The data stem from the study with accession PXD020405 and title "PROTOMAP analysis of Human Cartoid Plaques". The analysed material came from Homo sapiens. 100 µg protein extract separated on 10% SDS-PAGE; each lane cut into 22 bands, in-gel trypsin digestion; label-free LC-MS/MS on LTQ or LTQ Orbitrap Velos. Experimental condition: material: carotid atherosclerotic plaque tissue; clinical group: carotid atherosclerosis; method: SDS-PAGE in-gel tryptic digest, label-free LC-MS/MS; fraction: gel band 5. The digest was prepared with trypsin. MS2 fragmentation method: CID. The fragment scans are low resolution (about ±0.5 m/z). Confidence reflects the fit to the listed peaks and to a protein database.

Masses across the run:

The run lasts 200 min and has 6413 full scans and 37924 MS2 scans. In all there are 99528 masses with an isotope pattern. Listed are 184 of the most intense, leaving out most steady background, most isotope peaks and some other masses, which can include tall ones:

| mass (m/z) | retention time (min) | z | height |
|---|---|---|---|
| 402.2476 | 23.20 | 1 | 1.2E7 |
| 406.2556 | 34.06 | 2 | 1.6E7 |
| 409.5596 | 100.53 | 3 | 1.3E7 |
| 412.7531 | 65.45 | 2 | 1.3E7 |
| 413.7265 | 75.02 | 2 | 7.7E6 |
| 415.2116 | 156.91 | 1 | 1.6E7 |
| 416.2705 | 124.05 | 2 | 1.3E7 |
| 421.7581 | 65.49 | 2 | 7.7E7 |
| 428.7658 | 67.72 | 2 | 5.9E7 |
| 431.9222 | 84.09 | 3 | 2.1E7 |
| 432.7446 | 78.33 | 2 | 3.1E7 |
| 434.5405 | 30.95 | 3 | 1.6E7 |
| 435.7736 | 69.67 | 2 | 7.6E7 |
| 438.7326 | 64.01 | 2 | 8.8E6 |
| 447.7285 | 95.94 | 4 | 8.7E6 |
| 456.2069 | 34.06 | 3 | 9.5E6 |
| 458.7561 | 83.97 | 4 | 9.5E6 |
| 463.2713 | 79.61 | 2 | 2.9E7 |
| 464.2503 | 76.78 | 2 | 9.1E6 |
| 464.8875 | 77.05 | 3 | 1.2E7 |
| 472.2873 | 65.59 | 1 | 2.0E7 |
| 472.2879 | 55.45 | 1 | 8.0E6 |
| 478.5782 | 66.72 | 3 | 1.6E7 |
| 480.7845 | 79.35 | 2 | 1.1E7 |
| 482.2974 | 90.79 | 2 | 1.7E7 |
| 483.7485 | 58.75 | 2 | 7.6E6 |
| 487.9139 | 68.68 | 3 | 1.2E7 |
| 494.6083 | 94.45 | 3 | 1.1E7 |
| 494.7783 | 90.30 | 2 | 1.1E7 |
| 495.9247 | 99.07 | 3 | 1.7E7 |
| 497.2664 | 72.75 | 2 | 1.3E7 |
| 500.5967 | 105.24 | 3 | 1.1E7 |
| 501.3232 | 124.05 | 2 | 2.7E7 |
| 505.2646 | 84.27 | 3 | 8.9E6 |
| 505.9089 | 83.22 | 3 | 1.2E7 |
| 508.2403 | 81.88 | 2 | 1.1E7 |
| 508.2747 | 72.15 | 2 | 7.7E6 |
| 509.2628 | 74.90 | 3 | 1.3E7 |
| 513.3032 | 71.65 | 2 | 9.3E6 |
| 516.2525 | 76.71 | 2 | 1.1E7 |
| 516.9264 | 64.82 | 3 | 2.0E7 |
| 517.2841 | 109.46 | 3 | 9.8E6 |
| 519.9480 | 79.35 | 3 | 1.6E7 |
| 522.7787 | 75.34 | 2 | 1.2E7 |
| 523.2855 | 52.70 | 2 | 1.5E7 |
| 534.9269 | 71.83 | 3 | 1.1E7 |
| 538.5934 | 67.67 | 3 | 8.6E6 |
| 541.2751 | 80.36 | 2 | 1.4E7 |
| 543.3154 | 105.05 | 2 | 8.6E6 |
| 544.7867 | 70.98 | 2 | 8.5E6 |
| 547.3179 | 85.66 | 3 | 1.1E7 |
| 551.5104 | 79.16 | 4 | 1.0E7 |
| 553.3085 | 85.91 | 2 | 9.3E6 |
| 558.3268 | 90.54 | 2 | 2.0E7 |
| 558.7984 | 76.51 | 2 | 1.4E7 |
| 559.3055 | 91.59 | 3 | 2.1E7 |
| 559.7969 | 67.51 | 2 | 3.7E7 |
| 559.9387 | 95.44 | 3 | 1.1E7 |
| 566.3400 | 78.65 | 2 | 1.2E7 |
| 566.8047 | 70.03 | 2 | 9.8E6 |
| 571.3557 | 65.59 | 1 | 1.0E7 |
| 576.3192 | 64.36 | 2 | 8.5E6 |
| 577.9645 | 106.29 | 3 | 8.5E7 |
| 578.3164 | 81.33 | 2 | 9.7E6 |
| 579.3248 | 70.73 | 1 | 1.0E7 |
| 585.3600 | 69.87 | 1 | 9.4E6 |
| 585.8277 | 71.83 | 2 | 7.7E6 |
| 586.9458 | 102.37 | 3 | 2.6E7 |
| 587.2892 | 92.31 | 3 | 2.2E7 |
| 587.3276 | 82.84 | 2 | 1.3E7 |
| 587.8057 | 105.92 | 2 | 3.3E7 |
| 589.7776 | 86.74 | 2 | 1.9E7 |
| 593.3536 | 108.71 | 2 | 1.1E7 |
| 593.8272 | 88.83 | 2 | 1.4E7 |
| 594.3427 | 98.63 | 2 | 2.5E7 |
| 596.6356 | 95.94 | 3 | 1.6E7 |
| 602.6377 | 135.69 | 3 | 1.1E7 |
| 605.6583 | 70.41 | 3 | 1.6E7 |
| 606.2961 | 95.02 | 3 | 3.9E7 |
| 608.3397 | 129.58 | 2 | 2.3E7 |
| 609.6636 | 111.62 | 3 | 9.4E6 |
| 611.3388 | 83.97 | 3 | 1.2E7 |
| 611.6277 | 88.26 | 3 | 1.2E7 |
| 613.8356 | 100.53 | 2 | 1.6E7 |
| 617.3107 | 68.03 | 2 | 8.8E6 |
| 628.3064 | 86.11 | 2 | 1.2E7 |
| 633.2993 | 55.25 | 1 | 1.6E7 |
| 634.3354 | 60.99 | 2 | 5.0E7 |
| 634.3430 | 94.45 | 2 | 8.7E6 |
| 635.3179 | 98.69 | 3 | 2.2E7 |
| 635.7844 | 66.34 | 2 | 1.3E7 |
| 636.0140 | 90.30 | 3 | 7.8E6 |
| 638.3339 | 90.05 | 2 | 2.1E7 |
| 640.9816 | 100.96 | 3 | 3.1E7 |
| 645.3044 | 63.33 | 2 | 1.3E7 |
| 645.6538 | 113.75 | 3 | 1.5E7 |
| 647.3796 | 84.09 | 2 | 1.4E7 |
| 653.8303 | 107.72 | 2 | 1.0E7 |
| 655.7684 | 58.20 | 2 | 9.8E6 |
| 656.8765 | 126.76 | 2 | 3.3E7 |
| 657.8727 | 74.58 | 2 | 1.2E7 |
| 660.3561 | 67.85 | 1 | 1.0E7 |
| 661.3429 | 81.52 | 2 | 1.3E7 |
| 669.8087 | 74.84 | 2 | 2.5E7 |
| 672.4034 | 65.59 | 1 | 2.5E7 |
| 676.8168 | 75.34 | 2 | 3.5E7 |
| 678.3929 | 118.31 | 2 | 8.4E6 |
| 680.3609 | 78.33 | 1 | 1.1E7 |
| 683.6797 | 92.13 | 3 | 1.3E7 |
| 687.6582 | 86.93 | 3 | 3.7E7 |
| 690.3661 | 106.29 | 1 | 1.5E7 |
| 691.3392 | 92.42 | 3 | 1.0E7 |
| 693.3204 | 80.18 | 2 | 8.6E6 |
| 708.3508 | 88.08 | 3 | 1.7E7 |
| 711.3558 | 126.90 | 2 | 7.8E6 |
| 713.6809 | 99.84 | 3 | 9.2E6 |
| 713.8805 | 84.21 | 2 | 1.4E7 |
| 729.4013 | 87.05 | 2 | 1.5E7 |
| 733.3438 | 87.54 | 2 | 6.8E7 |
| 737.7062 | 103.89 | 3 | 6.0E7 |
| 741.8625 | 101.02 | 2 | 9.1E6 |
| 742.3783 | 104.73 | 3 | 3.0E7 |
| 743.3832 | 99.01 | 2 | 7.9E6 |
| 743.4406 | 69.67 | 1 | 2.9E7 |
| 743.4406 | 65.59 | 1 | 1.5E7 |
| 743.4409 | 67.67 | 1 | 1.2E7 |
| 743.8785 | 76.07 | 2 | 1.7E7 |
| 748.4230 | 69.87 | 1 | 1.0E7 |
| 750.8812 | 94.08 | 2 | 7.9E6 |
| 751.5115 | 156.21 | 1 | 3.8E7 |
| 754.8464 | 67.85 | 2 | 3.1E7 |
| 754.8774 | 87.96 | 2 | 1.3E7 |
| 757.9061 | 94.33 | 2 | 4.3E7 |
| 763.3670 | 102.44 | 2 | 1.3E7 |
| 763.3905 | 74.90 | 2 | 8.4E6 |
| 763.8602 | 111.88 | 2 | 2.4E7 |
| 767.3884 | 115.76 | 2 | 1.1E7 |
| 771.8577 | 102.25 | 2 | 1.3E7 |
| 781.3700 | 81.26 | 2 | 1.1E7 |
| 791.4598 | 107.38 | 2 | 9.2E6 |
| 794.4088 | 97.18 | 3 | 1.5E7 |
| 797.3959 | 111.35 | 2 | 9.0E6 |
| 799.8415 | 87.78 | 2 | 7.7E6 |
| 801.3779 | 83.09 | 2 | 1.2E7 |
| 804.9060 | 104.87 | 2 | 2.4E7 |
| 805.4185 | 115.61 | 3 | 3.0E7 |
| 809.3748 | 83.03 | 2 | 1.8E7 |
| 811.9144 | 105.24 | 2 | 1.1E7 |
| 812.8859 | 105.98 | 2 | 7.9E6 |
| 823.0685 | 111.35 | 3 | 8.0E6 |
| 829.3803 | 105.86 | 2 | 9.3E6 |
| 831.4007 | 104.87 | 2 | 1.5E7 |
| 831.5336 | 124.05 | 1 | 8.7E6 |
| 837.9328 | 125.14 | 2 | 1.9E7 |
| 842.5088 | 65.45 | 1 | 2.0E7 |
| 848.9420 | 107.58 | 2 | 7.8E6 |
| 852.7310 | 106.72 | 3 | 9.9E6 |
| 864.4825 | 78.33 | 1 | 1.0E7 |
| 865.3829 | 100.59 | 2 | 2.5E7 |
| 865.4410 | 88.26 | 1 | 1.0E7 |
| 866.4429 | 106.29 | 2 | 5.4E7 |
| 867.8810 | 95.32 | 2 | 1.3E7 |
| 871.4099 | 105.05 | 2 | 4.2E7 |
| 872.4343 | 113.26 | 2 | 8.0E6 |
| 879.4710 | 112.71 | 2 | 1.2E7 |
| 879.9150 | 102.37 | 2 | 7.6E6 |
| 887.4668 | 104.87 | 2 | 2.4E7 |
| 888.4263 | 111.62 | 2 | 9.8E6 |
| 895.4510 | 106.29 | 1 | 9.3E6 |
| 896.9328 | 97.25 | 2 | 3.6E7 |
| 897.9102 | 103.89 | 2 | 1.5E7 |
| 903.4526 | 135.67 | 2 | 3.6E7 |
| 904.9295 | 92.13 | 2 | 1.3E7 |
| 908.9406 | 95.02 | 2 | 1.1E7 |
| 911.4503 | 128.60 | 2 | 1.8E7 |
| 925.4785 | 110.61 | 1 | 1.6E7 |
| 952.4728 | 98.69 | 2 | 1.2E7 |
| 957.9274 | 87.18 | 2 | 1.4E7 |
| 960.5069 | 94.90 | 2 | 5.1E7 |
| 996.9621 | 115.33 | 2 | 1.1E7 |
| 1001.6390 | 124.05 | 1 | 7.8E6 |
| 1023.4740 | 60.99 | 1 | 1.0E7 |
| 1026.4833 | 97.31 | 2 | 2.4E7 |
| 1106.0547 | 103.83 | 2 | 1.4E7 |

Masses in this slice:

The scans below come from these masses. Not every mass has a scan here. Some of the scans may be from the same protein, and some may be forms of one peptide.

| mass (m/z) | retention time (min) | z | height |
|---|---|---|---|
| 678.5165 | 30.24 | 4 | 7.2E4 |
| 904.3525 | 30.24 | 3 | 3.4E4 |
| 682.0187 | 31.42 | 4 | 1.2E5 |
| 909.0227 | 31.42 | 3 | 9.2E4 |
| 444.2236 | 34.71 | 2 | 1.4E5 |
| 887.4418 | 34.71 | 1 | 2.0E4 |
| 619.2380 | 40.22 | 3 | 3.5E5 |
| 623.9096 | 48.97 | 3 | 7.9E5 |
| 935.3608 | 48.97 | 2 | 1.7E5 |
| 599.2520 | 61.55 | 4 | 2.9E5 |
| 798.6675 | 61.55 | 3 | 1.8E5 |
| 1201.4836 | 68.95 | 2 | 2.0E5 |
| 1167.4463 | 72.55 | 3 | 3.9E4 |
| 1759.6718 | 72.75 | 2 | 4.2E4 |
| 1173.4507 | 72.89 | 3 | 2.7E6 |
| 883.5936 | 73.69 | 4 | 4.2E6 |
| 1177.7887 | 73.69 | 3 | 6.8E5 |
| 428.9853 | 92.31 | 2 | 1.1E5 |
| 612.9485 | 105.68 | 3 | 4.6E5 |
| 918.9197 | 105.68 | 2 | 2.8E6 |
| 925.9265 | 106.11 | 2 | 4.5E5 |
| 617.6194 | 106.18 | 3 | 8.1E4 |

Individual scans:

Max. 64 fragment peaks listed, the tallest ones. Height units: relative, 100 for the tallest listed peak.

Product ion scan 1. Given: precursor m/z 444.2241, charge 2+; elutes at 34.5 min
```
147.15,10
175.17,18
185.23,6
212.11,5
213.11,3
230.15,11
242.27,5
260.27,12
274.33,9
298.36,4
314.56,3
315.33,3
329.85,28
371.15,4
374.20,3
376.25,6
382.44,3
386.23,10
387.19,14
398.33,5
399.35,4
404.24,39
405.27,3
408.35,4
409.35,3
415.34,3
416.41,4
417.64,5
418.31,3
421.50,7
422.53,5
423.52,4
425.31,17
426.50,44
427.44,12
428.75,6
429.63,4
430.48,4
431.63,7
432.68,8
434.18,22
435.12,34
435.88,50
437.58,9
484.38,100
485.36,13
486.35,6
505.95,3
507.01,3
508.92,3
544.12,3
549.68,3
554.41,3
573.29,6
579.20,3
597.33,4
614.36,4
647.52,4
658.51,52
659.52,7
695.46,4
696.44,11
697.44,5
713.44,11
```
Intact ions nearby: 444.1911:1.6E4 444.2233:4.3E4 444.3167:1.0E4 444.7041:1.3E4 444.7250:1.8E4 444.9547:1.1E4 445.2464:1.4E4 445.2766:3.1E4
Explained peaks:
* 175.17 = y1
* 274.33 = y2
* 484.38 = y4
* 658.51 = y5
* 329.85 = y5 2+
* 230.15 = b2
* 404.24 = b3
* 614.36 = b5
* 713.44 = b6
* 212.11 = b2-H2O
* 386.23 = b3-H2O
* 387.19 = b3-NH3
* 597.33 = b5-NH3
* 695.46 = b6-H2O
* 696.44 = b6-NH3
* 376.25 = a3
* 435.12 = prec-H2O 2+
* 405.27 = b3 isotope
* 485.36 = y4 isotope
* 659.52 = y5 isotope
* 697.44 = b6-NH3 isotope
Sequences that fit:
1. DNC[Propionamide]PLVR: probable
Protein: Cartilage oligomeric matrix protein (COMP, P49747)

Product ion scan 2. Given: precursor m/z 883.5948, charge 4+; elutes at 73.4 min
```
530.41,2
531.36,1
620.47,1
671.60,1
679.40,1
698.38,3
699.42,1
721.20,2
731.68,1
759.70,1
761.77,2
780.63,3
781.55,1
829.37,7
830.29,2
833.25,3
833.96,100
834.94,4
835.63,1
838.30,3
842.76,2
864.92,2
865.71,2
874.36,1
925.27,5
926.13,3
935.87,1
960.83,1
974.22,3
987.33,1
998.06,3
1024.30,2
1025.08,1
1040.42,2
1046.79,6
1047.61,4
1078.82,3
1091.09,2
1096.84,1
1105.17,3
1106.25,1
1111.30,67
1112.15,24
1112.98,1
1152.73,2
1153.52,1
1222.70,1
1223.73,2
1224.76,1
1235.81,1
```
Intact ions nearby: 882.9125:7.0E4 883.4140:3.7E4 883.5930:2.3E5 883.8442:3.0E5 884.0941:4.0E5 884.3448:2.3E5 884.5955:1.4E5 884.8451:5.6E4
Explained peaks: no assignments
Sequences that fit:
1. SNPDQADVDHDFVGDAC[Propionamide]DSDQDQDGDGHQDSR: outside chance
Protein: Cartilage oligomeric matrix protein (COMP, P49747), if the peptide is right

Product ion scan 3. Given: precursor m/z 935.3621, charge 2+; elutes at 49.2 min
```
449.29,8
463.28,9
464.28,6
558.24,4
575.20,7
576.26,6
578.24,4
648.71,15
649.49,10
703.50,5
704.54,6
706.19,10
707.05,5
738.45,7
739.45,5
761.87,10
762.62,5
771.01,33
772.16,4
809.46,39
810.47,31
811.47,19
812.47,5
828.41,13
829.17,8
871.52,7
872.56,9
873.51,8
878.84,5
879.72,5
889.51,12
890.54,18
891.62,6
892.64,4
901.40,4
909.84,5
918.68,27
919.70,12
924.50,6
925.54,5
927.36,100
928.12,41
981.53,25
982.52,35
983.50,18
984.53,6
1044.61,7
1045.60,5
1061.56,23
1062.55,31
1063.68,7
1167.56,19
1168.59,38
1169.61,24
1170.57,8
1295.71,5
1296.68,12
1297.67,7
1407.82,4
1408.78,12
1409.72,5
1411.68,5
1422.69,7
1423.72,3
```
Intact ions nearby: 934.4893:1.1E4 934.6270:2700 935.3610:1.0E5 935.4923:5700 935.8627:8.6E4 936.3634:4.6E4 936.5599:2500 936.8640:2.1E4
Explained peaks:
* 449.29 = y3
* 578.24 = y4
* 738.45 = y5
* 809.46 = y6
* 924.50 = y7
* 981.53 = y8
* 1167.56 = y9
* 1295.71 = y10
* 648.71 = y10 2+
* 706.19 = y11 2+
* 703.50 = b6
* 889.51 = b7
* 1061.56 = b9
* 558.24 = b5-NH3
* 871.52 = b7-H2O
* 872.56 = b7-NH3
* 1044.61 = b9-NH3
* 1045.60 = b9-NH3 isotope
Sequences that fit:
1. NTDEDKWGDAC[Carbamidomethyl]D[Methyl]NC[Carbamidomethyl]R: favoured
2. NTDEDKWGDAC[Carbamidomethyl]DNC[Carbamidomethyl]R[Methyl]: outside chance
Protein: Cartilage oligomeric matrix protein (COMP, P49747)

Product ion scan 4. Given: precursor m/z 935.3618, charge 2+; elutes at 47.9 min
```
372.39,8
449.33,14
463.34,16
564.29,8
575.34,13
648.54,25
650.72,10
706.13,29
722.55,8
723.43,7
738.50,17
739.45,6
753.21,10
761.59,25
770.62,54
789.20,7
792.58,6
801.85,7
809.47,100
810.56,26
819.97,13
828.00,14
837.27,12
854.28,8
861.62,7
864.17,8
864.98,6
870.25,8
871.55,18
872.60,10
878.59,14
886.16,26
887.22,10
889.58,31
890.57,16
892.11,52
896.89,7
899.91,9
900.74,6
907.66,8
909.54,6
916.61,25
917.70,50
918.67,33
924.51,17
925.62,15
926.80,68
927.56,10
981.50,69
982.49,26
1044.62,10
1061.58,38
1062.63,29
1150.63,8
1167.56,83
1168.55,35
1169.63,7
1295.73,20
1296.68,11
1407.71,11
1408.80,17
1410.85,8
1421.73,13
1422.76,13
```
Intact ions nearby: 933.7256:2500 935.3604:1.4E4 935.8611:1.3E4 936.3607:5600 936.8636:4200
Explained peaks:
* 449.33 = y3
* 564.29 = y4
* 738.50 = y5
* 809.47 = y6
* 924.51 = y7
* 981.50 = y8
* 1167.56 = y9
* 1295.73 = y10
* 648.54 = y10 2+
* 1410.85 = y11
* 706.13 = y11 2+
* 770.62 = y12 2+
* 828.00 = y13 2+
* 878.59 = y14 2+
* 575.34 = b5
* 889.58 = b7
* 1061.58 = b9
* 1421.73 = b12
* 792.58 = y6-NH3
* 1150.63 = y9-NH3
* 761.59 = y12-H2O 2+
* 871.55 = b7-H2O
* 1044.62 = b9-NH3
* 861.62 = a7
* 926.80 = prec-H2O 2+
* 739.45 = y5 isotope
* 810.56 = y6 isotope
* 872.60 = b7-H2O isotope
* 890.57 = b7 isotope
* 982.49 = y8 isotope
* 1062.63 = b9 isotope
* 1168.55 = y9 isotope
* 1296.68 = y10 isotope
* 1422.76 = b12 isotope
Sequences that fit:
1. NTDEDKWGDAC[Propionamide]DNC[Carbamidomethyl]R: probable
Protein: Cartilage oligomeric matrix protein (COMP, P49747)

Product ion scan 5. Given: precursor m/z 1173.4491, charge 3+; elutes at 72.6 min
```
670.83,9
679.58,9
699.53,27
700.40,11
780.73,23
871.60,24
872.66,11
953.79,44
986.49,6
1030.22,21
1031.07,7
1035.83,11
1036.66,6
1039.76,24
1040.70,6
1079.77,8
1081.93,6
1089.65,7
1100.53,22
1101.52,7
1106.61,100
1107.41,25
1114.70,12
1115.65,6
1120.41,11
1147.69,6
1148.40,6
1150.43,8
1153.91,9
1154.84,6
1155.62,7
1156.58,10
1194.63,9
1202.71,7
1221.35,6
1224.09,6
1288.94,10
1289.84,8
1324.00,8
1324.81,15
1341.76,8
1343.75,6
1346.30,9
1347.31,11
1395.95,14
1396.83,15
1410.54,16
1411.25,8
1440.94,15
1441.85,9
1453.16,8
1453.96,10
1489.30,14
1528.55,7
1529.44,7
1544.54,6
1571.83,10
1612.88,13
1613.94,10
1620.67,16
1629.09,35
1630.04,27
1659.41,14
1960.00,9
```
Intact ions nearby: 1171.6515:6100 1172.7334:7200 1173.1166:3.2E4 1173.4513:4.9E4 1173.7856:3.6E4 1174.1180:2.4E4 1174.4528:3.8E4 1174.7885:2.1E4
Explained peaks:
* 699.53 = y6
* 871.60 = y8
* 986.49 = y9
* 1114.70 = y10
* 953.79 = y17 2+
* 1089.65 = y20 2+
* 1453.96 = y26 2+
* 1489.30 = y27 2+
* 1659.41 = y30 2+
* 1106.61 = y30 3+
* 1079.77 = b10
* 1194.63 = b11
* 1341.76 = b12
* 1440.94 = b13
* 1612.88 = b15
* 1324.81 = b24 2+
* 1410.54 = b26 2+
* 1571.83 = b29 2+
* 1629.09 = b30 2+
* 700.40 = y6 isotope
* 872.66 = y8 isotope
* 1115.65 = y10 isotope
* 1441.85 = b13 isotope
* 1613.94 = b15 isotope
Sequences that fit:
1. SNPDQADVDHDFVGDAC[Carbamidomethyl]DSDQ[Deamidated]DQDGDGHQDSR: uncertain
2. SNPDQADVDHDFVGDAC[Carbamidomethyl]DSDQDQ[Deamidated]DGDGHQDSR: uncertain
Protein: Cartilage oligomeric matrix protein (COMP, P49747)

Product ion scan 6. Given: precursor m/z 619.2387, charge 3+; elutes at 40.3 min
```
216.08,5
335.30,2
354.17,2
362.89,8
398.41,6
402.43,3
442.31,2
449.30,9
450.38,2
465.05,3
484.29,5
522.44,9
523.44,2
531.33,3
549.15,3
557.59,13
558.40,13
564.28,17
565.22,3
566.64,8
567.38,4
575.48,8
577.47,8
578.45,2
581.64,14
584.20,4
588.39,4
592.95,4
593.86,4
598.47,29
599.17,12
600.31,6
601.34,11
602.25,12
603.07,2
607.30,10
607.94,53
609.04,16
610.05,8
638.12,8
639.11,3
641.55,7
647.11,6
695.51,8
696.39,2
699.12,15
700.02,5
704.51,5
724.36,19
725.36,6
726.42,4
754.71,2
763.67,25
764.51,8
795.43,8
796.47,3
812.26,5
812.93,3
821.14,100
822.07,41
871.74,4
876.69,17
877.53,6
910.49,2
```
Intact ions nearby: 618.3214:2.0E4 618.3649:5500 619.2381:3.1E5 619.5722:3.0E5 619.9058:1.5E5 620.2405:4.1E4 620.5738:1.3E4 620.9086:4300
Against scan 4, the neutral mass is about 14.01 Da lighter. The peaks in common include scan 4's y3 and y4. Shifted by that mass, divided by the ion's charge: that scan's y5 to 724.36, y6 to 795.43, y7 to 910.49, y10 2+ to 641.55, y11 2+ to 699.12.
Explained peaks:
* 335.30 = y2
* 449.30 = y3
* 564.28 = y4
* 724.36 = y5
* 795.43 = y6
* 910.49 = y7
* 484.29 = y8 2+
* 577.47 = y9 2+
* 641.55 = y10 2+
* 699.12 = y11 2+
* 763.67 = y12 2+
* 821.14 = y13 2+
* 581.64 = y14 3+
* 531.33 = b9 2+
* 566.64 = b10 2+
* 704.51 = b12 2+
* 522.44 = b9-H2O 2+
* 450.38 = y3 isotope
* 565.22 = y4 isotope
* 725.36 = y5 isotope
* 796.47 = y6 isotope
Sequences that fit:
1. NTDEDKWGDAC[Carbamidomethyl]DNC[Carbamidomethyl]R: secure
Protein: Cartilage oligomeric matrix protein (COMP, P49747)

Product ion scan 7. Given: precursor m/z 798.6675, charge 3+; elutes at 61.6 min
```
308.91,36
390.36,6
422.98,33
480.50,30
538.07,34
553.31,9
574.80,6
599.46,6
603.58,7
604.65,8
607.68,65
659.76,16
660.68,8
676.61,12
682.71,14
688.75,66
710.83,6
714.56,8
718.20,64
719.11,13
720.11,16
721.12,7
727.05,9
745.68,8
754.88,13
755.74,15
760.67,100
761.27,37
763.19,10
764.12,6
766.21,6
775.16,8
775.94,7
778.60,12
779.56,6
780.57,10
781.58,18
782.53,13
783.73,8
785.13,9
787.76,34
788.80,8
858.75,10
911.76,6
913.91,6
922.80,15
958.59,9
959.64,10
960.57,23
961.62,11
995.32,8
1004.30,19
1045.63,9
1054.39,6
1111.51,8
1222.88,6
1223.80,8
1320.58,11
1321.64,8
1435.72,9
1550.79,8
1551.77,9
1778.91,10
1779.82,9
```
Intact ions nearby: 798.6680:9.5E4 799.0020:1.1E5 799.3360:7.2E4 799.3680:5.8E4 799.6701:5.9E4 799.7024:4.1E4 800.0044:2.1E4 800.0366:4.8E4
Explained peaks:
* 308.91 = y5 2+
* 959.64 = y8
* 538.07 = y9 2+
* 775.16 = y13 2+
* 607.68 = y16 3+
* 688.75 = y18 3+
* 727.05 = y19 3+
* 760.67 = y20 3+
* 960.57 = b9
* 603.58 = b11 2+
* 1320.58 = b12
* 1435.72 = b13
* 1054.39 = b19 2+
* 599.46 = y5-NH3
* 422.98 = y7 2+ or b8 2+
* 480.50 = y8 2+ or b9 2+
* 718.20 = b13 2+ or y12 2+
* 961.62 = b9 isotope
* 1321.64 = b12 isotope
Sequences that fit:
1. DTDQDGRGDAC[Propionamide]DDDIDGDRIR: probable
Protein: Cartilage oligomeric matrix protein (COMP, P49747)

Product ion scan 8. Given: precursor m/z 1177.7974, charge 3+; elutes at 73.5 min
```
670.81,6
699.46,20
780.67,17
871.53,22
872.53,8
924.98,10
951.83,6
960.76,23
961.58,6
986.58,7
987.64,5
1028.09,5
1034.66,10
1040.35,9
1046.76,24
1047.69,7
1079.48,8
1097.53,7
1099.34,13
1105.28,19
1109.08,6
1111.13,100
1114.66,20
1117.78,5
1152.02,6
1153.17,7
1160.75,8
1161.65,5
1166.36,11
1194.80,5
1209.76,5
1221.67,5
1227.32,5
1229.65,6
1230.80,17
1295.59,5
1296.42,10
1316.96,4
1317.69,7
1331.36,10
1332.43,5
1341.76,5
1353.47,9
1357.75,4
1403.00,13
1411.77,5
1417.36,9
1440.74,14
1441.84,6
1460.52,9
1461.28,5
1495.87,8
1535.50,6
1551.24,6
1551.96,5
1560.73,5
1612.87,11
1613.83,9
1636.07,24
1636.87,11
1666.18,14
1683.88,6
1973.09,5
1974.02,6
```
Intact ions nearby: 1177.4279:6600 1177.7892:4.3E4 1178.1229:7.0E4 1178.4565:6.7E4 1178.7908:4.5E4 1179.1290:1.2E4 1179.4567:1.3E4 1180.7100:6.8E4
Explained peaks:
* 699.46 = y6
* 871.53 = y8
* 986.58 = y9
* 1114.66 = y10
* 1229.65 = y11
* 1357.75 = y12
* 780.67 = y14 2+
* 924.98 = y16 2+
* 960.76 = y17 2+
* 1046.76 = y19 2+
* 1227.32 = y22 2+
* 1295.59 = y23 2+
* 1353.47 = y24 2+
* 1403.00 = y25 2+
* 1460.52 = y26 2+
* 1495.87 = y27 2+
* 1040.35 = y28 3+
* 1111.13 = y30 3+
* 1079.48 = b10
* 1341.76 = b12
* 1440.74 = b13
* 1612.87 = b15
* 1683.88 = b16
* 1152.02 = b21 2+
* 1209.76 = b22 2+
* 1331.36 = b24 2+
* 1417.36 = b26 2+
* 1636.07 = b30 2+
* 1097.53 = y10-NH3
* 1160.75 = y21-H2O 2+
* 872.53 = y8 isotope
* 987.64 = y9 isotope
* 1441.84 = b13 isotope
* 1613.83 = b15 isotope
Sequences that fit:
1. SNPDQADVDHDFVGDAC[Propionamide]DSDQDQDGDGHQDSR: outside chance
Protein: Cartilage oligomeric matrix protein (COMP, P49747), if the peptide is right

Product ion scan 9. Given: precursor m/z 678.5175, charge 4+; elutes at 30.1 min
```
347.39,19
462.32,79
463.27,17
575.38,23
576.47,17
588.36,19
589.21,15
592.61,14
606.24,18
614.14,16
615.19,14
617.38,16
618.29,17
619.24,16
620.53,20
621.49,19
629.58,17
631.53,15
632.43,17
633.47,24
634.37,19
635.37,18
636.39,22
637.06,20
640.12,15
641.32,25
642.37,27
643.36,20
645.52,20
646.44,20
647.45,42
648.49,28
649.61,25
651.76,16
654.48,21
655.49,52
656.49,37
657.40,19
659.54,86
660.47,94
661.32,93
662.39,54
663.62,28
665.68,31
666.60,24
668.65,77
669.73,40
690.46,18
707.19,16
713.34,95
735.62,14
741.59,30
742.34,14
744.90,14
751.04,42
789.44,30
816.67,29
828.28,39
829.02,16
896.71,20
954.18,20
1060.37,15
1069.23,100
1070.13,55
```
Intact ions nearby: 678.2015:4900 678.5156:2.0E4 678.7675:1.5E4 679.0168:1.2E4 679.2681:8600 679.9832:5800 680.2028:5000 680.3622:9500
Explained peaks:
* 462.32 = y4
* 575.38 = y5
* 690.46 = y6
* 828.28 = y22 3+
* 1060.37 = b9
* 816.67 = b15 2+
* 896.71 = b16 2+
* 954.18 = b17 2+
* 1069.23 = b19 2+
* 463.27 = y4 isotope
Sequences that fit:
1. NDDQKDTDQDGRGDAC[Carbamidomethyl]DDDIDGDR: secure
Protein: Cartilage oligomeric matrix protein (COMP, P49747)

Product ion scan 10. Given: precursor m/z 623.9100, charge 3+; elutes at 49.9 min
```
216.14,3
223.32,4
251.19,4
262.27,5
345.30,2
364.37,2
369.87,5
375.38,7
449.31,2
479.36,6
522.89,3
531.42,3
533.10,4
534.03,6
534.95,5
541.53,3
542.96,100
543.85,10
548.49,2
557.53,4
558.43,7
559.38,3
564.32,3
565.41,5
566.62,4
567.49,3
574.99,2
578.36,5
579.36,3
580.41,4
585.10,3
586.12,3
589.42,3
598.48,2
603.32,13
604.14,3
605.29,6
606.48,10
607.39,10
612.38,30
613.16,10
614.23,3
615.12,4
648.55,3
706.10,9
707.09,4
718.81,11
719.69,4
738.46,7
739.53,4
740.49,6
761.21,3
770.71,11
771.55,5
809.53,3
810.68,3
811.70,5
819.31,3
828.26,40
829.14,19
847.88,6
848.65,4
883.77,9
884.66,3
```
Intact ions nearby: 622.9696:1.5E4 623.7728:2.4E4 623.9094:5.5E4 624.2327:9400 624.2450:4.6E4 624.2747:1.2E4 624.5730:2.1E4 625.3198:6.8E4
Same neutral mass as scan 4, in a different charge state, but 2 min later. A modification may sit on another residue here, which would move the fragments between the two sites. The peaks in common include scan 4's y11 2+, y12 2+ and y13 2+.
Explained peaks:
* 578.36 = y4
* 706.10 = y11 2+
* 770.71 = y12 2+
* 828.26 = y13 2+
* 216.14 = b2
Sequences that fit:
1. NTDEDKWGDAC[Carbamidomethyl]DNC[Propionamide]R: favoured
Protein: Cartilage oligomeric matrix protein (COMP, P49747), if the peptide is right

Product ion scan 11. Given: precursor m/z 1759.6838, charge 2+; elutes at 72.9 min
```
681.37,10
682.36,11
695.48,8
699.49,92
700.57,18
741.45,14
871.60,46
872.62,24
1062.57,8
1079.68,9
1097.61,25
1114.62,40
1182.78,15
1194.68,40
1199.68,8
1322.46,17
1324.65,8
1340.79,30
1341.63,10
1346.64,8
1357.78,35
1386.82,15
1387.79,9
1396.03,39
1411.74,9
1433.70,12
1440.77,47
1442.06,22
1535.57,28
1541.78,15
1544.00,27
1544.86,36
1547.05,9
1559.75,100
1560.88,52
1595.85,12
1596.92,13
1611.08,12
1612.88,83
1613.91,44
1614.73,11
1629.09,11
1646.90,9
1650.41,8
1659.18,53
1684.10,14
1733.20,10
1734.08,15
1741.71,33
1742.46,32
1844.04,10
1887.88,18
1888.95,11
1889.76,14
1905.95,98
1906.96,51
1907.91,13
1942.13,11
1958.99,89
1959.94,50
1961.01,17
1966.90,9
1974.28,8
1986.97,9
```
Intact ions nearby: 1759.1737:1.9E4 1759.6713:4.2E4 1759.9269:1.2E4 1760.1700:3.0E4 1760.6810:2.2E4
Explained peaks:
* 699.49 = y6
* 871.60 = y8
* 1114.62 = y10
* 1357.78 = y12
* 1559.75 = y14
* 1905.95 = y17
* 1079.68 = b10
* 1194.68 = b11
* 1440.77 = b13
* 1612.88 = b15
* 1844.04 = b17
* 1958.99 = b18
* 1097.61 = y10-NH3
* 1340.79 = y12-NH3
* 1541.78 = y14-H2O
* 1887.88 = y17-H2O
* 1386.82 = y25-H2O 2+
* 1544.00 = y28-H2O 2+
* 1062.57 = b10-NH3
* 1324.65 = b12-NH3
* 1595.85 = b15-NH3
* 700.57 = y6 isotope
* 872.62 = y8 isotope
* 1341.63 = y12-NH3 isotope
* 1560.88 = y14 isotope
* 1596.92 = b15-NH3 isotope
* 1613.91 = b15 isotope
* 1888.95 = y17-H2O isotope
* 1906.96 = y17 isotope
* 1959.94 = b18 isotope
Sequences that fit:
1. SNPDQADVDHDFVGDAC[Carbamidomethyl]DSDQDQDGDGHQDSR with an M+1 precursor: favoured
2. SNPDQADVDHDFVGDAC[Carbamidomethyl]DSDQ[Deamidated]DQDGDGHQDSR: outside chance
Protein: Cartilage oligomeric matrix protein (COMP, P49747)

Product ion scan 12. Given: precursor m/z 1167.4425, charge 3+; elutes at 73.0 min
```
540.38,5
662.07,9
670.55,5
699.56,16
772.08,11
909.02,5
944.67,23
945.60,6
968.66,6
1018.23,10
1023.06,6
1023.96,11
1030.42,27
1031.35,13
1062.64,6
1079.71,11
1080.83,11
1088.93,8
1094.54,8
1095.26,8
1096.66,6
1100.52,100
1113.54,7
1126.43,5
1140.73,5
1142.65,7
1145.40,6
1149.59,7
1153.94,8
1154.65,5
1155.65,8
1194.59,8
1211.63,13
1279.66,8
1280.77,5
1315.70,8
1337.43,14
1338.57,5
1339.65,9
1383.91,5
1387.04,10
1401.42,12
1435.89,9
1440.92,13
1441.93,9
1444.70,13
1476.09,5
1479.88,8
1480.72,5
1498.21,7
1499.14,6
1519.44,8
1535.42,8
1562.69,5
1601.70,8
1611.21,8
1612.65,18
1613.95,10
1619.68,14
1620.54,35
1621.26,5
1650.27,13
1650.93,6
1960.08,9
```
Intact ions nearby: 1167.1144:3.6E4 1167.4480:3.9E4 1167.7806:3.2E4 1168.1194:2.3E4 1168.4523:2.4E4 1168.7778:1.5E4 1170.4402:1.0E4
Explained peaks:
* 699.56 = y6
* 772.08 = y14 2+
* 1387.04 = y25 2+
* 1444.70 = y26 2+
* 1601.70 = y29 2+
* 1650.27 = y30 2+
* 1100.52 = y30 3+
* 1079.71 = b10
* 540.38 = b10 2+
* 1194.59 = b11
* 1440.92 = b13
* 1612.65 = b15
* 1315.70 = b24 2+
* 1562.69 = b29 2+
* 1620.54 = b30 2+
* 968.66 = y9-H2O
* 1096.66 = y10-H2O
* 1435.89 = y26-H2O 2+
* 1535.42 = y28-H2O 2+
* 1479.88 = b14-H2O
* 1611.21 = b30-H2O 2+
* 1080.83 = y20 2+ or b30 3+
* 1211.63 = y22 2+ or y11-H2O
* 1441.93 = b13 isotope
* 1480.72 = b14-H2O isotope
Sequences that fit:
1. SNPDQADVDHDFVGDAC[Carbamidomethyl]DSDQ[Ammonia-loss]DQDGDGHQDSR: uncertain
2. SNPDQADVDHDFVGDAC[Carbamidomethyl]DSDQDQ[Ammonia-loss]DGDGHQDSR: outside chance
Protein: Cartilage oligomeric matrix protein (COMP, P49747), if the peptide is right

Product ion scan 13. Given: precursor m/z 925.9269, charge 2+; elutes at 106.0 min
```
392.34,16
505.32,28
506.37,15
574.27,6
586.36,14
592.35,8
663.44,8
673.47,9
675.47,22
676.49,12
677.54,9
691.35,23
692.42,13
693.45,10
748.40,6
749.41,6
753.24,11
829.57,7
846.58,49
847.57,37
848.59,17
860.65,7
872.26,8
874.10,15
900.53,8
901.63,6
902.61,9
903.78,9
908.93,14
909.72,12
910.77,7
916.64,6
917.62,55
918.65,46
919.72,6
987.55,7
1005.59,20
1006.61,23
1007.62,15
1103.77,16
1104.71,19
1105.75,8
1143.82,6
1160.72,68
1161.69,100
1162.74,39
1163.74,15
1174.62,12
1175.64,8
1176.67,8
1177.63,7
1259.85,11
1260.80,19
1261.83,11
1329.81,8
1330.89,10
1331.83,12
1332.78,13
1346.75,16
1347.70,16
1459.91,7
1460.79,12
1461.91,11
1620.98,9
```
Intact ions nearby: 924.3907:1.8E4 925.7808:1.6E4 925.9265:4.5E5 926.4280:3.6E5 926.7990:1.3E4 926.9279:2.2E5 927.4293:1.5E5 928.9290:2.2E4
Explained peaks:
* 392.34 = y3
* 505.32 = y4
* 675.47 = y6
* 846.58 = y8
* 917.62 = y9
* 1103.77 = y10
* 1160.72 = y11
* 1259.85 = y12
* 1330.89 = y13
* 753.24 = y14 2+
* 592.35 = b5
* 691.35 = b6
* 748.40 = b7
* 1005.59 = b9
* 1176.67 = b11
* 1346.75 = b13
* 1459.91 = b14
* 829.57 = y8-NH3
* 900.53 = y9-NH3
* 1143.82 = y11-NH3
* 574.27 = b5-H2O
* 673.47 = b6-H2O
* 916.64 = b8-H2O
* 987.55 = b9-H2O
* 1329.81 = b13-NH3
* 663.44 = a6
* 676.49 = y6 isotope
* 1177.63 = b11 isotope
* 1347.70 = b13 isotope
Sequences that fit:
1. SC[Carbamidomethyl]VC[Propionamide]AVGWAGNGILC[Carbamidomethyl]GR: probable
Protein: Cartilage oligomeric matrix protein (COMP, P49747)

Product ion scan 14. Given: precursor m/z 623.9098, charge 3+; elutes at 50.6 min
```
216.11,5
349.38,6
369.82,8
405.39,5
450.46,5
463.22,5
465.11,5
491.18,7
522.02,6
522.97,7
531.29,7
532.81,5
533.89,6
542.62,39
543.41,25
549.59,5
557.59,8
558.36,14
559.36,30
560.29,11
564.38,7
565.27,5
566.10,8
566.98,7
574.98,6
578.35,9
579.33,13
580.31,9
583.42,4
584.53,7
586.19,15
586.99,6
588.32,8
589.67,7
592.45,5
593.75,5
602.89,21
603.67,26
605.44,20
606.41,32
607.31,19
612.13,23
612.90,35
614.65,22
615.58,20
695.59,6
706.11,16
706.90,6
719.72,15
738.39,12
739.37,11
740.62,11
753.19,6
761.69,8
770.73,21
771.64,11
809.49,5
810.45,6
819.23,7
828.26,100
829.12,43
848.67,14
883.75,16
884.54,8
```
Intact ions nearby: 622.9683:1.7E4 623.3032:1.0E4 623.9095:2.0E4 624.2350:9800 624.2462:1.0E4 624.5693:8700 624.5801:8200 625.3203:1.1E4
The same neutral mass as scan 4, in a different charge state, but 3 min later. A modification may sit on another residue here, which would move the fragments between the two sites. Shared peaks include that scan's y5, y6, y11 2+, y12 2+ and y13 2+.
Explained peaks:
* 463.22 = y3
* 578.35 = y4
* 738.39 = y5
* 369.82 = y5 2+
* 809.49 = y6
* 491.18 = y8 2+
* 706.11 = y11 2+
* 770.73 = y12 2+
* 828.26 = y13 2+
* 586.19 = y14 3+
* 216.11 = b2
* 531.29 = b9 2+
* 848.67 = b14 2+
Sequences that fit:
1. NTDEDKWGDAC[Carbamidomethyl]DNC[Propionamide]R: probable
Protein: Cartilage oligomeric matrix protein (COMP, P49747)

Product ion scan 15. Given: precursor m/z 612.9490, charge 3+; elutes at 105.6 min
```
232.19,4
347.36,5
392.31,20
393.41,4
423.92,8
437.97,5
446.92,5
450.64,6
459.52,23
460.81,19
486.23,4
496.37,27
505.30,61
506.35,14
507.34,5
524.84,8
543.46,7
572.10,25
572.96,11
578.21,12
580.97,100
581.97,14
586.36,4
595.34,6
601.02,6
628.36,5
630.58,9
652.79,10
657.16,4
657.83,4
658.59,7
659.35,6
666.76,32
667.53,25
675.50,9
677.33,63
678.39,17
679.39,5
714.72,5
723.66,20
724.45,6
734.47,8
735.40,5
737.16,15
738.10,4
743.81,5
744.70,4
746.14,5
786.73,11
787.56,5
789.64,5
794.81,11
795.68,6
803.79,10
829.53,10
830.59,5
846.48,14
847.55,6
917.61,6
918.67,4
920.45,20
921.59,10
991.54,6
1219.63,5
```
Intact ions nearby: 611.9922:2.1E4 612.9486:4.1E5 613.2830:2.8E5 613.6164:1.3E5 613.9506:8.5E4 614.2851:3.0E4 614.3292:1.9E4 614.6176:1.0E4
Relative to scan 13, this peptide measures about 14.01 Da lighter. Shared peaks include scan 13's y3, y4, y6, y8 and y9. Moved by the same mass, divided by the ion's charge: that scan's b5 to 578.21, b6 to 677.33, b7 to 734.47, b9 to 991.54, y14 2+ to 746.14.
Explained peaks:
* 232.19 = y2
* 392.31 = y3
* 505.30 = y4
* 675.50 = y6
* 846.48 = y8
* 423.92 = y8 2+
* 917.61 = y9
* 459.52 = y9 2+
* 580.97 = y11 2+
* 630.58 = y12 2+
* 746.14 = y14 2+
* 578.21 = b5
* 677.33 = b6
* 734.47 = b7
* 920.45 = b8
* 460.81 = b8 2+
* 991.54 = b9
* 496.37 = b9 2+
* 524.84 = b10 2+
* 1219.63 = b12
* 666.76 = b13 2+
* 723.66 = b14 2+
* 803.79 = b15 2+
* 393.41 = y3 isotope
* 506.35 = y4 isotope
* 678.39 = b6 isotope
* 735.40 = b7 isotope
* 847.55 = y8 isotope
* 918.67 = y9 isotope
* 921.59 = b8 isotope
Sequences that fit:
1. SC[Carbamidomethyl]VC[Carbamidomethyl]AVGWAGNGILC[Carbamidomethyl]GR: secure
Protein: Cartilage oligomeric matrix protein (COMP, P49747)

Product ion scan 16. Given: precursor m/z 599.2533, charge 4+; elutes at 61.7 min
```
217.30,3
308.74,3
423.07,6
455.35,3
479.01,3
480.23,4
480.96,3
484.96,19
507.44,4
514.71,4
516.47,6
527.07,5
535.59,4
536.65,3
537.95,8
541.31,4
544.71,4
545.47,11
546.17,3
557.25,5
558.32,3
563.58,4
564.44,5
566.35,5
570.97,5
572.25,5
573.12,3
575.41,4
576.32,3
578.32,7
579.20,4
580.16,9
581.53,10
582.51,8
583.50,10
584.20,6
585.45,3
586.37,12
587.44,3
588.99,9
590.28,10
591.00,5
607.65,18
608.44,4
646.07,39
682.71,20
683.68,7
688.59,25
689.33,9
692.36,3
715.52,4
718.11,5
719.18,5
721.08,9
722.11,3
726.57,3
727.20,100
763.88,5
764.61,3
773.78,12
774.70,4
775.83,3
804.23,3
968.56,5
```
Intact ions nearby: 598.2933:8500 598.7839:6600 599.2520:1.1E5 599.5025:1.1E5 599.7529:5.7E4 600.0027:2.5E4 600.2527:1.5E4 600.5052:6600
Explained peaks: no assignments
Sequences that fit: no reliable match

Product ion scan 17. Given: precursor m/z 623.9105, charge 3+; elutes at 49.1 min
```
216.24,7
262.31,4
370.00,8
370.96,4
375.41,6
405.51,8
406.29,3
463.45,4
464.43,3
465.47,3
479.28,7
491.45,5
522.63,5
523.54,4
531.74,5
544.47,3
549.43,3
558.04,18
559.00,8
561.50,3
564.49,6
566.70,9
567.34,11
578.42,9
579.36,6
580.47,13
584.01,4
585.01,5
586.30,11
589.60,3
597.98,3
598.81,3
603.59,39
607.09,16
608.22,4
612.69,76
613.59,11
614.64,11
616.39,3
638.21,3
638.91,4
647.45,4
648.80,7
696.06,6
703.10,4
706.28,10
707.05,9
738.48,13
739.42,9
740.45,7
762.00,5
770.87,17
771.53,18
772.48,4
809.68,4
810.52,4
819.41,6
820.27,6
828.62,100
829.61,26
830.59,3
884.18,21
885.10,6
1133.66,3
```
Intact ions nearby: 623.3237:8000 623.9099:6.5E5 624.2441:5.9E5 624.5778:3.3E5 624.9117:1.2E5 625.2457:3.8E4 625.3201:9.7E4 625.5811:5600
Compared with scan 6, this peptide measures about 14.02 Da heavier. Shared peaks include that scan's b10 2+. Moved by the same mass, divided by the ion's charge: that scan's y4 to 578.42, y5 to 738.48, y8 2+ to 491.45, y11 2+ to 706.28, y14 3+ to 586.30.
Explained peaks:
* 578.42 = y4
* 738.48 = y5
* 370.00 = y5 2+
* 491.45 = y8 2+
* 706.28 = y11 2+
* 586.30 = y14 3+
* 216.24 = b2
* 566.70 = b10 2+
* 558.04 = b10-H2O 2+ or b5-NH3
Sequences that fit:
1. NTDEDKWGDAC[Carbamidomethyl]D[Methyl]NC[Carbamidomethyl]R: uncertain
2. NTDEDKWGDAC[Carbamidomethyl]DNC[Carbamidomethyl]R[Methyl]: outside chance
Protein: Cartilage oligomeric matrix protein (COMP, P49747)

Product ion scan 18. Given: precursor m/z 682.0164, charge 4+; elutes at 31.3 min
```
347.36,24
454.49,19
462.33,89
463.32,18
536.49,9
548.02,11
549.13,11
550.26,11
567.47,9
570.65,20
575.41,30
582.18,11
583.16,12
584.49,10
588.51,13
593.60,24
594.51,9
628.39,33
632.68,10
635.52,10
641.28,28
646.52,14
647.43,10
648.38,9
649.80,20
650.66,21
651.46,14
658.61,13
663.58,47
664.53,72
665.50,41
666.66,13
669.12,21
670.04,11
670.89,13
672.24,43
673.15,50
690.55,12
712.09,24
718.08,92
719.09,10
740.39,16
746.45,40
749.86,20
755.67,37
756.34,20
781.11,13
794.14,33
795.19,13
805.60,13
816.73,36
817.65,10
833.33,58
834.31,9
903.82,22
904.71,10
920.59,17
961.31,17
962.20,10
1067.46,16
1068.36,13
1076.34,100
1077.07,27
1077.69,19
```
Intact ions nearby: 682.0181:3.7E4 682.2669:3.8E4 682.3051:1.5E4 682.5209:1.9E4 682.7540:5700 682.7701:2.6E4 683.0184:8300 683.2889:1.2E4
Against scan 9, this peptide measures about 14.00 Da heavier. Shared peaks include scan 9's b15 2+, y4, y5 and y6. Moved by the same mass, divided by the ion's charge: scan 9's b17 2+ to 961.31, b19 2+ to 1076.34.
Explained peaks:
* 347.36 = y3
* 462.33 = y4
* 575.41 = y5
* 690.55 = y6
* 805.60 = y7
* 920.59 = y8
* 548.02 = y9 2+
* 833.33 = y15 2+
* 588.51 = b10 2+
* 781.11 = b14 2+
* 816.73 = b15 2+
* 961.31 = b17 2+
* 1076.34 = b19 2+
* 718.08 = b19 3+
* 755.67 = b20 3+
* 463.32 = y4 isotope
Sequences that fit:
1. NDDQKDTDQDGRGDAC[Propionamide]DDDIDGDR: probable
Protein: Cartilage oligomeric matrix protein (COMP, P49747)

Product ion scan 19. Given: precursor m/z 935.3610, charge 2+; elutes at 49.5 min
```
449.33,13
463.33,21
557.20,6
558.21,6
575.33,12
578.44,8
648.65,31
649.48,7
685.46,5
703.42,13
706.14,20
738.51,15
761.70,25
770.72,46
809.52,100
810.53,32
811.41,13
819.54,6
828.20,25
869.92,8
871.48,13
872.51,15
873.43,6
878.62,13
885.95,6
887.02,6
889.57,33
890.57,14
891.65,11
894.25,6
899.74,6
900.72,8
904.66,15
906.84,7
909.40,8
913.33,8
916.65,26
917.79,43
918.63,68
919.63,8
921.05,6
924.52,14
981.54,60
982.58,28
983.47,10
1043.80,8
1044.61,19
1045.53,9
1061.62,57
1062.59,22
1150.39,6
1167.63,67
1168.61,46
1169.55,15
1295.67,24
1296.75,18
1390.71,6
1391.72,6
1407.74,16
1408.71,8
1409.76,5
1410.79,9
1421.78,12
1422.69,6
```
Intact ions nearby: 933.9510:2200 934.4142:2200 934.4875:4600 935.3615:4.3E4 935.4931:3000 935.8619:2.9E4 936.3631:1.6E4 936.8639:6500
The same neutral mass as scan 14, at another charge. Shared peaks include that scan's y3, y4, y5, y6, y11 2+, y12 2+ and y13 2+.
Explained peaks:
* 463.33 = y3
* 578.44 = y4
* 738.51 = y5
* 809.52 = y6
* 924.52 = y7
* 981.54 = y8
* 1167.63 = y9
* 1295.67 = y10
* 648.65 = y10 2+
* 1410.79 = y11
* 706.14 = y11 2+
* 770.72 = y12 2+
* 828.20 = y13 2+
* 878.62 = y14 2+
* 575.33 = b5
* 703.42 = b6
* 889.57 = b7
* 1061.62 = b9
* 1407.74 = b12
* 685.46 = b6-H2O
* 871.48 = b7-H2O
* 872.51 = b7-NH3
* 1044.61 = b9-NH3
* 1390.71 = b12-NH3
* 761.70 = b13 2+ or y12-H2O 2+
* 810.53 = y6 isotope
* 873.43 = b7-NH3 isotope
* 890.57 = b7 isotope
* 982.58 = y8 isotope
* 1045.53 = b9-NH3 isotope
* 1062.59 = b9 isotope
* 1168.61 = y9 isotope
* 1296.75 = y10 isotope
* 1391.72 = b12-NH3 isotope
* 1408.71 = b12 isotope
Sequences that fit:
1. NTDEDKWGDAC[Carbamidomethyl]DNC[Propionamide]R: favoured
Protein: Cartilage oligomeric matrix protein (COMP, P49747), if the peptide is right

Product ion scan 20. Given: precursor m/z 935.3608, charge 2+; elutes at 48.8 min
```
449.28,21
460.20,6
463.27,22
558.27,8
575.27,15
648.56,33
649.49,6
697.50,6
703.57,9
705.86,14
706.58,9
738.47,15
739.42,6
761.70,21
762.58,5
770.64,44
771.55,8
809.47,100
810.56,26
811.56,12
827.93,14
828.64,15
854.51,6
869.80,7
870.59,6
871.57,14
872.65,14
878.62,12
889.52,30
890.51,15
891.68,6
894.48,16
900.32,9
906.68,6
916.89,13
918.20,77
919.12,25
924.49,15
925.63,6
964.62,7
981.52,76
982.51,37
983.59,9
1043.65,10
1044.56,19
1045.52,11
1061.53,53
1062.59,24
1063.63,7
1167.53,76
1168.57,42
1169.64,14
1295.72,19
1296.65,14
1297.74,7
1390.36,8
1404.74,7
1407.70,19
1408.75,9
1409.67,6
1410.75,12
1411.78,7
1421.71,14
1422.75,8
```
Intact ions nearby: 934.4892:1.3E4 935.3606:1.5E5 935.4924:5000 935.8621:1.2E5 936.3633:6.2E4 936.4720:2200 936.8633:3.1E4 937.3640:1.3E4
Same neutral mass as scan 14, at another charge, but 2 min earlier. Shared peaks include scan 14's y3, y5, y6, y11 2+, y12 2+ and y13 2+.
Explained peaks:
* 463.27 = y3
* 738.47 = y5
* 809.47 = y6
* 924.49 = y7
* 981.52 = y8
* 1167.53 = y9
* 1295.72 = y10
* 648.56 = y10 2+
* 1410.75 = y11
* 705.86 = y11 2+
* 770.64 = y12 2+
* 827.93 = y13 2+
* 878.62 = y14 2+
* 460.20 = b4
* 575.27 = b5
* 703.57 = b6
* 889.52 = b7
* 1061.53 = b9
* 1407.70 = b12
* 964.62 = y8-NH3
* 558.27 = b5-NH3
* 871.57 = b7-H2O
* 1043.65 = b9-H2O
* 1044.56 = b9-NH3
* 739.42 = y5 isotope
* 810.56 = y6 isotope
* 890.51 = b7 isotope
* 925.63 = y7 isotope
* 982.51 = y8 isotope
* 1045.52 = b9-NH3 isotope
* 1062.59 = b9 isotope
* 1168.57 = y9 isotope
* 1296.65 = y10 isotope
* 1408.75 = b12 isotope
* 1411.78 = y11 isotope
Sequences that fit:
1. NTDEDKWGDAC[Carbamidomethyl]DNC[Propionamide]R: favoured
Protein: Cartilage oligomeric matrix protein (COMP, P49747), if the peptide is right

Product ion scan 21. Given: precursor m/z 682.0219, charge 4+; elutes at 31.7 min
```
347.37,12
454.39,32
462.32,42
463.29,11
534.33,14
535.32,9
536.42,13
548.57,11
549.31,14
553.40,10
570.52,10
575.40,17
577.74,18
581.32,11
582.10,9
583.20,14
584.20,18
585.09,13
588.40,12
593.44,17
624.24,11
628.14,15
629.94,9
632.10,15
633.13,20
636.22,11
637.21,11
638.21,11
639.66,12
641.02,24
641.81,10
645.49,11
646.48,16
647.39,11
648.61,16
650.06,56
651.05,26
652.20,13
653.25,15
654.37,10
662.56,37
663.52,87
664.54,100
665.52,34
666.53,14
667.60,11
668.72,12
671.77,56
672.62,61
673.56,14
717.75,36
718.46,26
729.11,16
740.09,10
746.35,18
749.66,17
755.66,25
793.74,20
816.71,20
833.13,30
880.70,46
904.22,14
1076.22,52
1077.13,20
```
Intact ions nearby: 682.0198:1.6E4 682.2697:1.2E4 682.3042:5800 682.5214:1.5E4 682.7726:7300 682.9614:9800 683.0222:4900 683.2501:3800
Explained peaks: no assignments
Sequences that fit: no peptide assigned

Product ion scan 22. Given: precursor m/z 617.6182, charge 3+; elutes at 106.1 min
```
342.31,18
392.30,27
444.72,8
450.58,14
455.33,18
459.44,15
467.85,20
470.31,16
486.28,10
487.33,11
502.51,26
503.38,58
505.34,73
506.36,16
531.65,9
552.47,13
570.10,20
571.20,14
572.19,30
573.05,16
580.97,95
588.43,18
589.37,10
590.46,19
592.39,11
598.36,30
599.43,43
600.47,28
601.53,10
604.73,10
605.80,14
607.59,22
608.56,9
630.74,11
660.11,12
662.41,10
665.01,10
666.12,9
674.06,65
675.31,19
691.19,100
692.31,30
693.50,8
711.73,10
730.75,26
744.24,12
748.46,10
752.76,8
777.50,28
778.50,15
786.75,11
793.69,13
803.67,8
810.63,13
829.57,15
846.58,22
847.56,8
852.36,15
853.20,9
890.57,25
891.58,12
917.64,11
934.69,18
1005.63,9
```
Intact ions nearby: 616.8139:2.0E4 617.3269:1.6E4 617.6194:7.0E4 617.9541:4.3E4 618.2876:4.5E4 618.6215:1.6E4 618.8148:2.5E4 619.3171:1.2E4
The same neutral mass as scan 13, at another charge and at about the same time. The peaks in common include that scan's b5, b6, b7, b9, y3, y4, y8 and y9.
Explained peaks:
* 392.30 = y3
* 505.34 = y4
* 846.58 = y8
* 917.64 = y9
* 552.47 = y10 2+
* 580.97 = y11 2+
* 630.74 = y12 2+
* 592.39 = b5
* 691.19 = b6
* 748.46 = b7
* 467.85 = b8 2+
* 1005.63 = b9
* 503.38 = b9 2+
* 674.06 = b13 2+
* 810.63 = b15 2+
* 506.36 = y4 isotope
* 692.31 = b6 isotope
* 847.56 = y8 isotope
Sequences that fit:
1. SC[Carbamidomethyl]VC[Propionamide]AVGWAGNGILC[Carbamidomethyl]GR: probable
Protein: Cartilage oligomeric matrix protein (COMP, P49747)

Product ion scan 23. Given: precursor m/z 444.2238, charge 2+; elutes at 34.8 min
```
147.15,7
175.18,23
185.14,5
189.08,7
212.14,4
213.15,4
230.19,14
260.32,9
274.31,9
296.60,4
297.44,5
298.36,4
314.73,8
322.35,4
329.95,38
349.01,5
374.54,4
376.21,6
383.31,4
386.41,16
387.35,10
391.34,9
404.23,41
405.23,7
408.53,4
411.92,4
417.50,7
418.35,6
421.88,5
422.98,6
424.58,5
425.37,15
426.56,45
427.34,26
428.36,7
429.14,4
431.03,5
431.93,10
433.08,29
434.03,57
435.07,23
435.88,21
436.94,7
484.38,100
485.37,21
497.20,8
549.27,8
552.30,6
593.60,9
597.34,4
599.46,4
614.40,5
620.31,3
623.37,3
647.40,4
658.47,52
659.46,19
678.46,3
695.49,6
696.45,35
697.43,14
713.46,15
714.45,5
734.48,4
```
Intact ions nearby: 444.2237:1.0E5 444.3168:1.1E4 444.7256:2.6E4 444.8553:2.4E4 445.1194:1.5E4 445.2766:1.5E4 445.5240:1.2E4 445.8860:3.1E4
The same precursor as scan 1 and at about the same time. Shared peaks include that scan's b3, b5, b6, y1, y2, y4, y5 and y5 2+.
Explained peaks:
* 175.18 = y1
* 274.31 = y2
* 387.35 = y3
* 484.38 = y4
* 658.47 = y5
* 329.95 = y5 2+
* 230.19 = b2
* 404.23 = b3
* 614.40 = b5
* 713.46 = b6
* 212.14 = b2-H2O
* 213.15 = b2-NH3
* 597.34 = b5-NH3
* 695.49 = b6-H2O
* 376.21 = a3
* 405.23 = b3 isotope
* 485.37 = y4 isotope
* 659.46 = y5 isotope
* 714.45 = b6 isotope
Sequences that fit:
1. DNC[Propionamide]PLVR: probable
Protein: Cartilage oligomeric matrix protein (COMP, P49747)

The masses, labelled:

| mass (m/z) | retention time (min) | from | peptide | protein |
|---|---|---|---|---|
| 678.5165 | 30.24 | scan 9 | NDDQKDTDQDGRGDAC[Carbamidomethyl]DDDIDGDR | COMP |
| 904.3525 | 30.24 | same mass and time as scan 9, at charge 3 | NDDQKDTDQDGRGDAC[Carbamidomethyl]DDDIDGDR | COMP |
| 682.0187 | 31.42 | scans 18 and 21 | NDDQKDTDQDGRGDAC[Propionamide]DDDIDGDR | COMP |
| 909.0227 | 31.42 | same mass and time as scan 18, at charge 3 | NDDQKDTDQDGRGDAC[Propionamide]DDDIDGDR | COMP |
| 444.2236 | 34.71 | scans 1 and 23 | DNC[Propionamide]PLVR | COMP |
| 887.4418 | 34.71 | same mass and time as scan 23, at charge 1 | DNC[Propionamide]PLVR | COMP |
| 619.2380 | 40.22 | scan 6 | NTDEDKWGDAC[Carbamidomethyl]DNC[Carbamidomethyl]R | COMP |
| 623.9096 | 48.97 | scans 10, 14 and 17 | NTDEDKWGDAC[Carbamidomethyl]DNC[Propionamide]R | COMP |
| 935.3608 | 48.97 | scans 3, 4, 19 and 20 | NTDEDKWGDAC[Propionamide]DNC[Carbamidomethyl]R | COMP |
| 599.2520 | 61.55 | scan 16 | unassigned | - |
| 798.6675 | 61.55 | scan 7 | DTDQDGRGDAC[Propionamide]DDDIDGDRIR | COMP |
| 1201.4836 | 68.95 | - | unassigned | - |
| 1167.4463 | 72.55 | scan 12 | SNPDQADVDHDFVGDAC[Carbamidomethyl]DSDQ[Ammonia-loss]DQDGDGHQDSR (only a guess) | COMP, if the peptide is right |
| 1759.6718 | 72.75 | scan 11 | SNPDQADVDHDFVGDAC[Carbamidomethyl]DSDQDQDGDGHQDSR with an M+1 precursor (uncertain) | COMP |
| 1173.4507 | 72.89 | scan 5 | SNPDQADVDHDFVGDAC[Carbamidomethyl]DSDQ[Deamidated]DQDGDGHQDSR (site uncertain) | COMP |
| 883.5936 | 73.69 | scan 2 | SNPDQADVDHDFVGDAC[Propionamide]DSDQDQDGDGHQDSR (only a guess) | COMP, if the peptide is right |
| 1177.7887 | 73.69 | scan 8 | SNPDQADVDHDFVGDAC[Propionamide]DSDQDQDGDGHQDSR (only a guess) | COMP, if the peptide is right |
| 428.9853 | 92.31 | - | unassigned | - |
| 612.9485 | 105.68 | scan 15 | SC[Carbamidomethyl]VC[Carbamidomethyl]AVGWAGNGILC[Carbamidomethyl]GR | COMP |
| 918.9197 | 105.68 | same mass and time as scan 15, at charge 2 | SC[Carbamidomethyl]VC[Carbamidomethyl]AVGWAGNGILC[Carbamidomethyl]GR | COMP |
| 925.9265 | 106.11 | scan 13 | SC[Carbamidomethyl]VC[Propionamide]AVGWAGNGILC[Carbamidomethyl]GR | COMP |
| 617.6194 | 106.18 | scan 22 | SC[Carbamidomethyl]VC[Propionamide]AVGWAGNGILC[Carbamidomethyl]GR | COMP |

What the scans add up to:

- Scans 1, 3, 4, 5, 6, 7, 9, 11, 13, 14, 15, 17, 18, 22 and 23: 6 peptides of Cartilage oligomeric matrix protein (COMP, P49747). These scans cover residues 252-268, 326-332, 338-352, 356-381 and 414-445 of its 757 residues. Scans 2, 8, 10, 12, 19 and 20 may belong here too.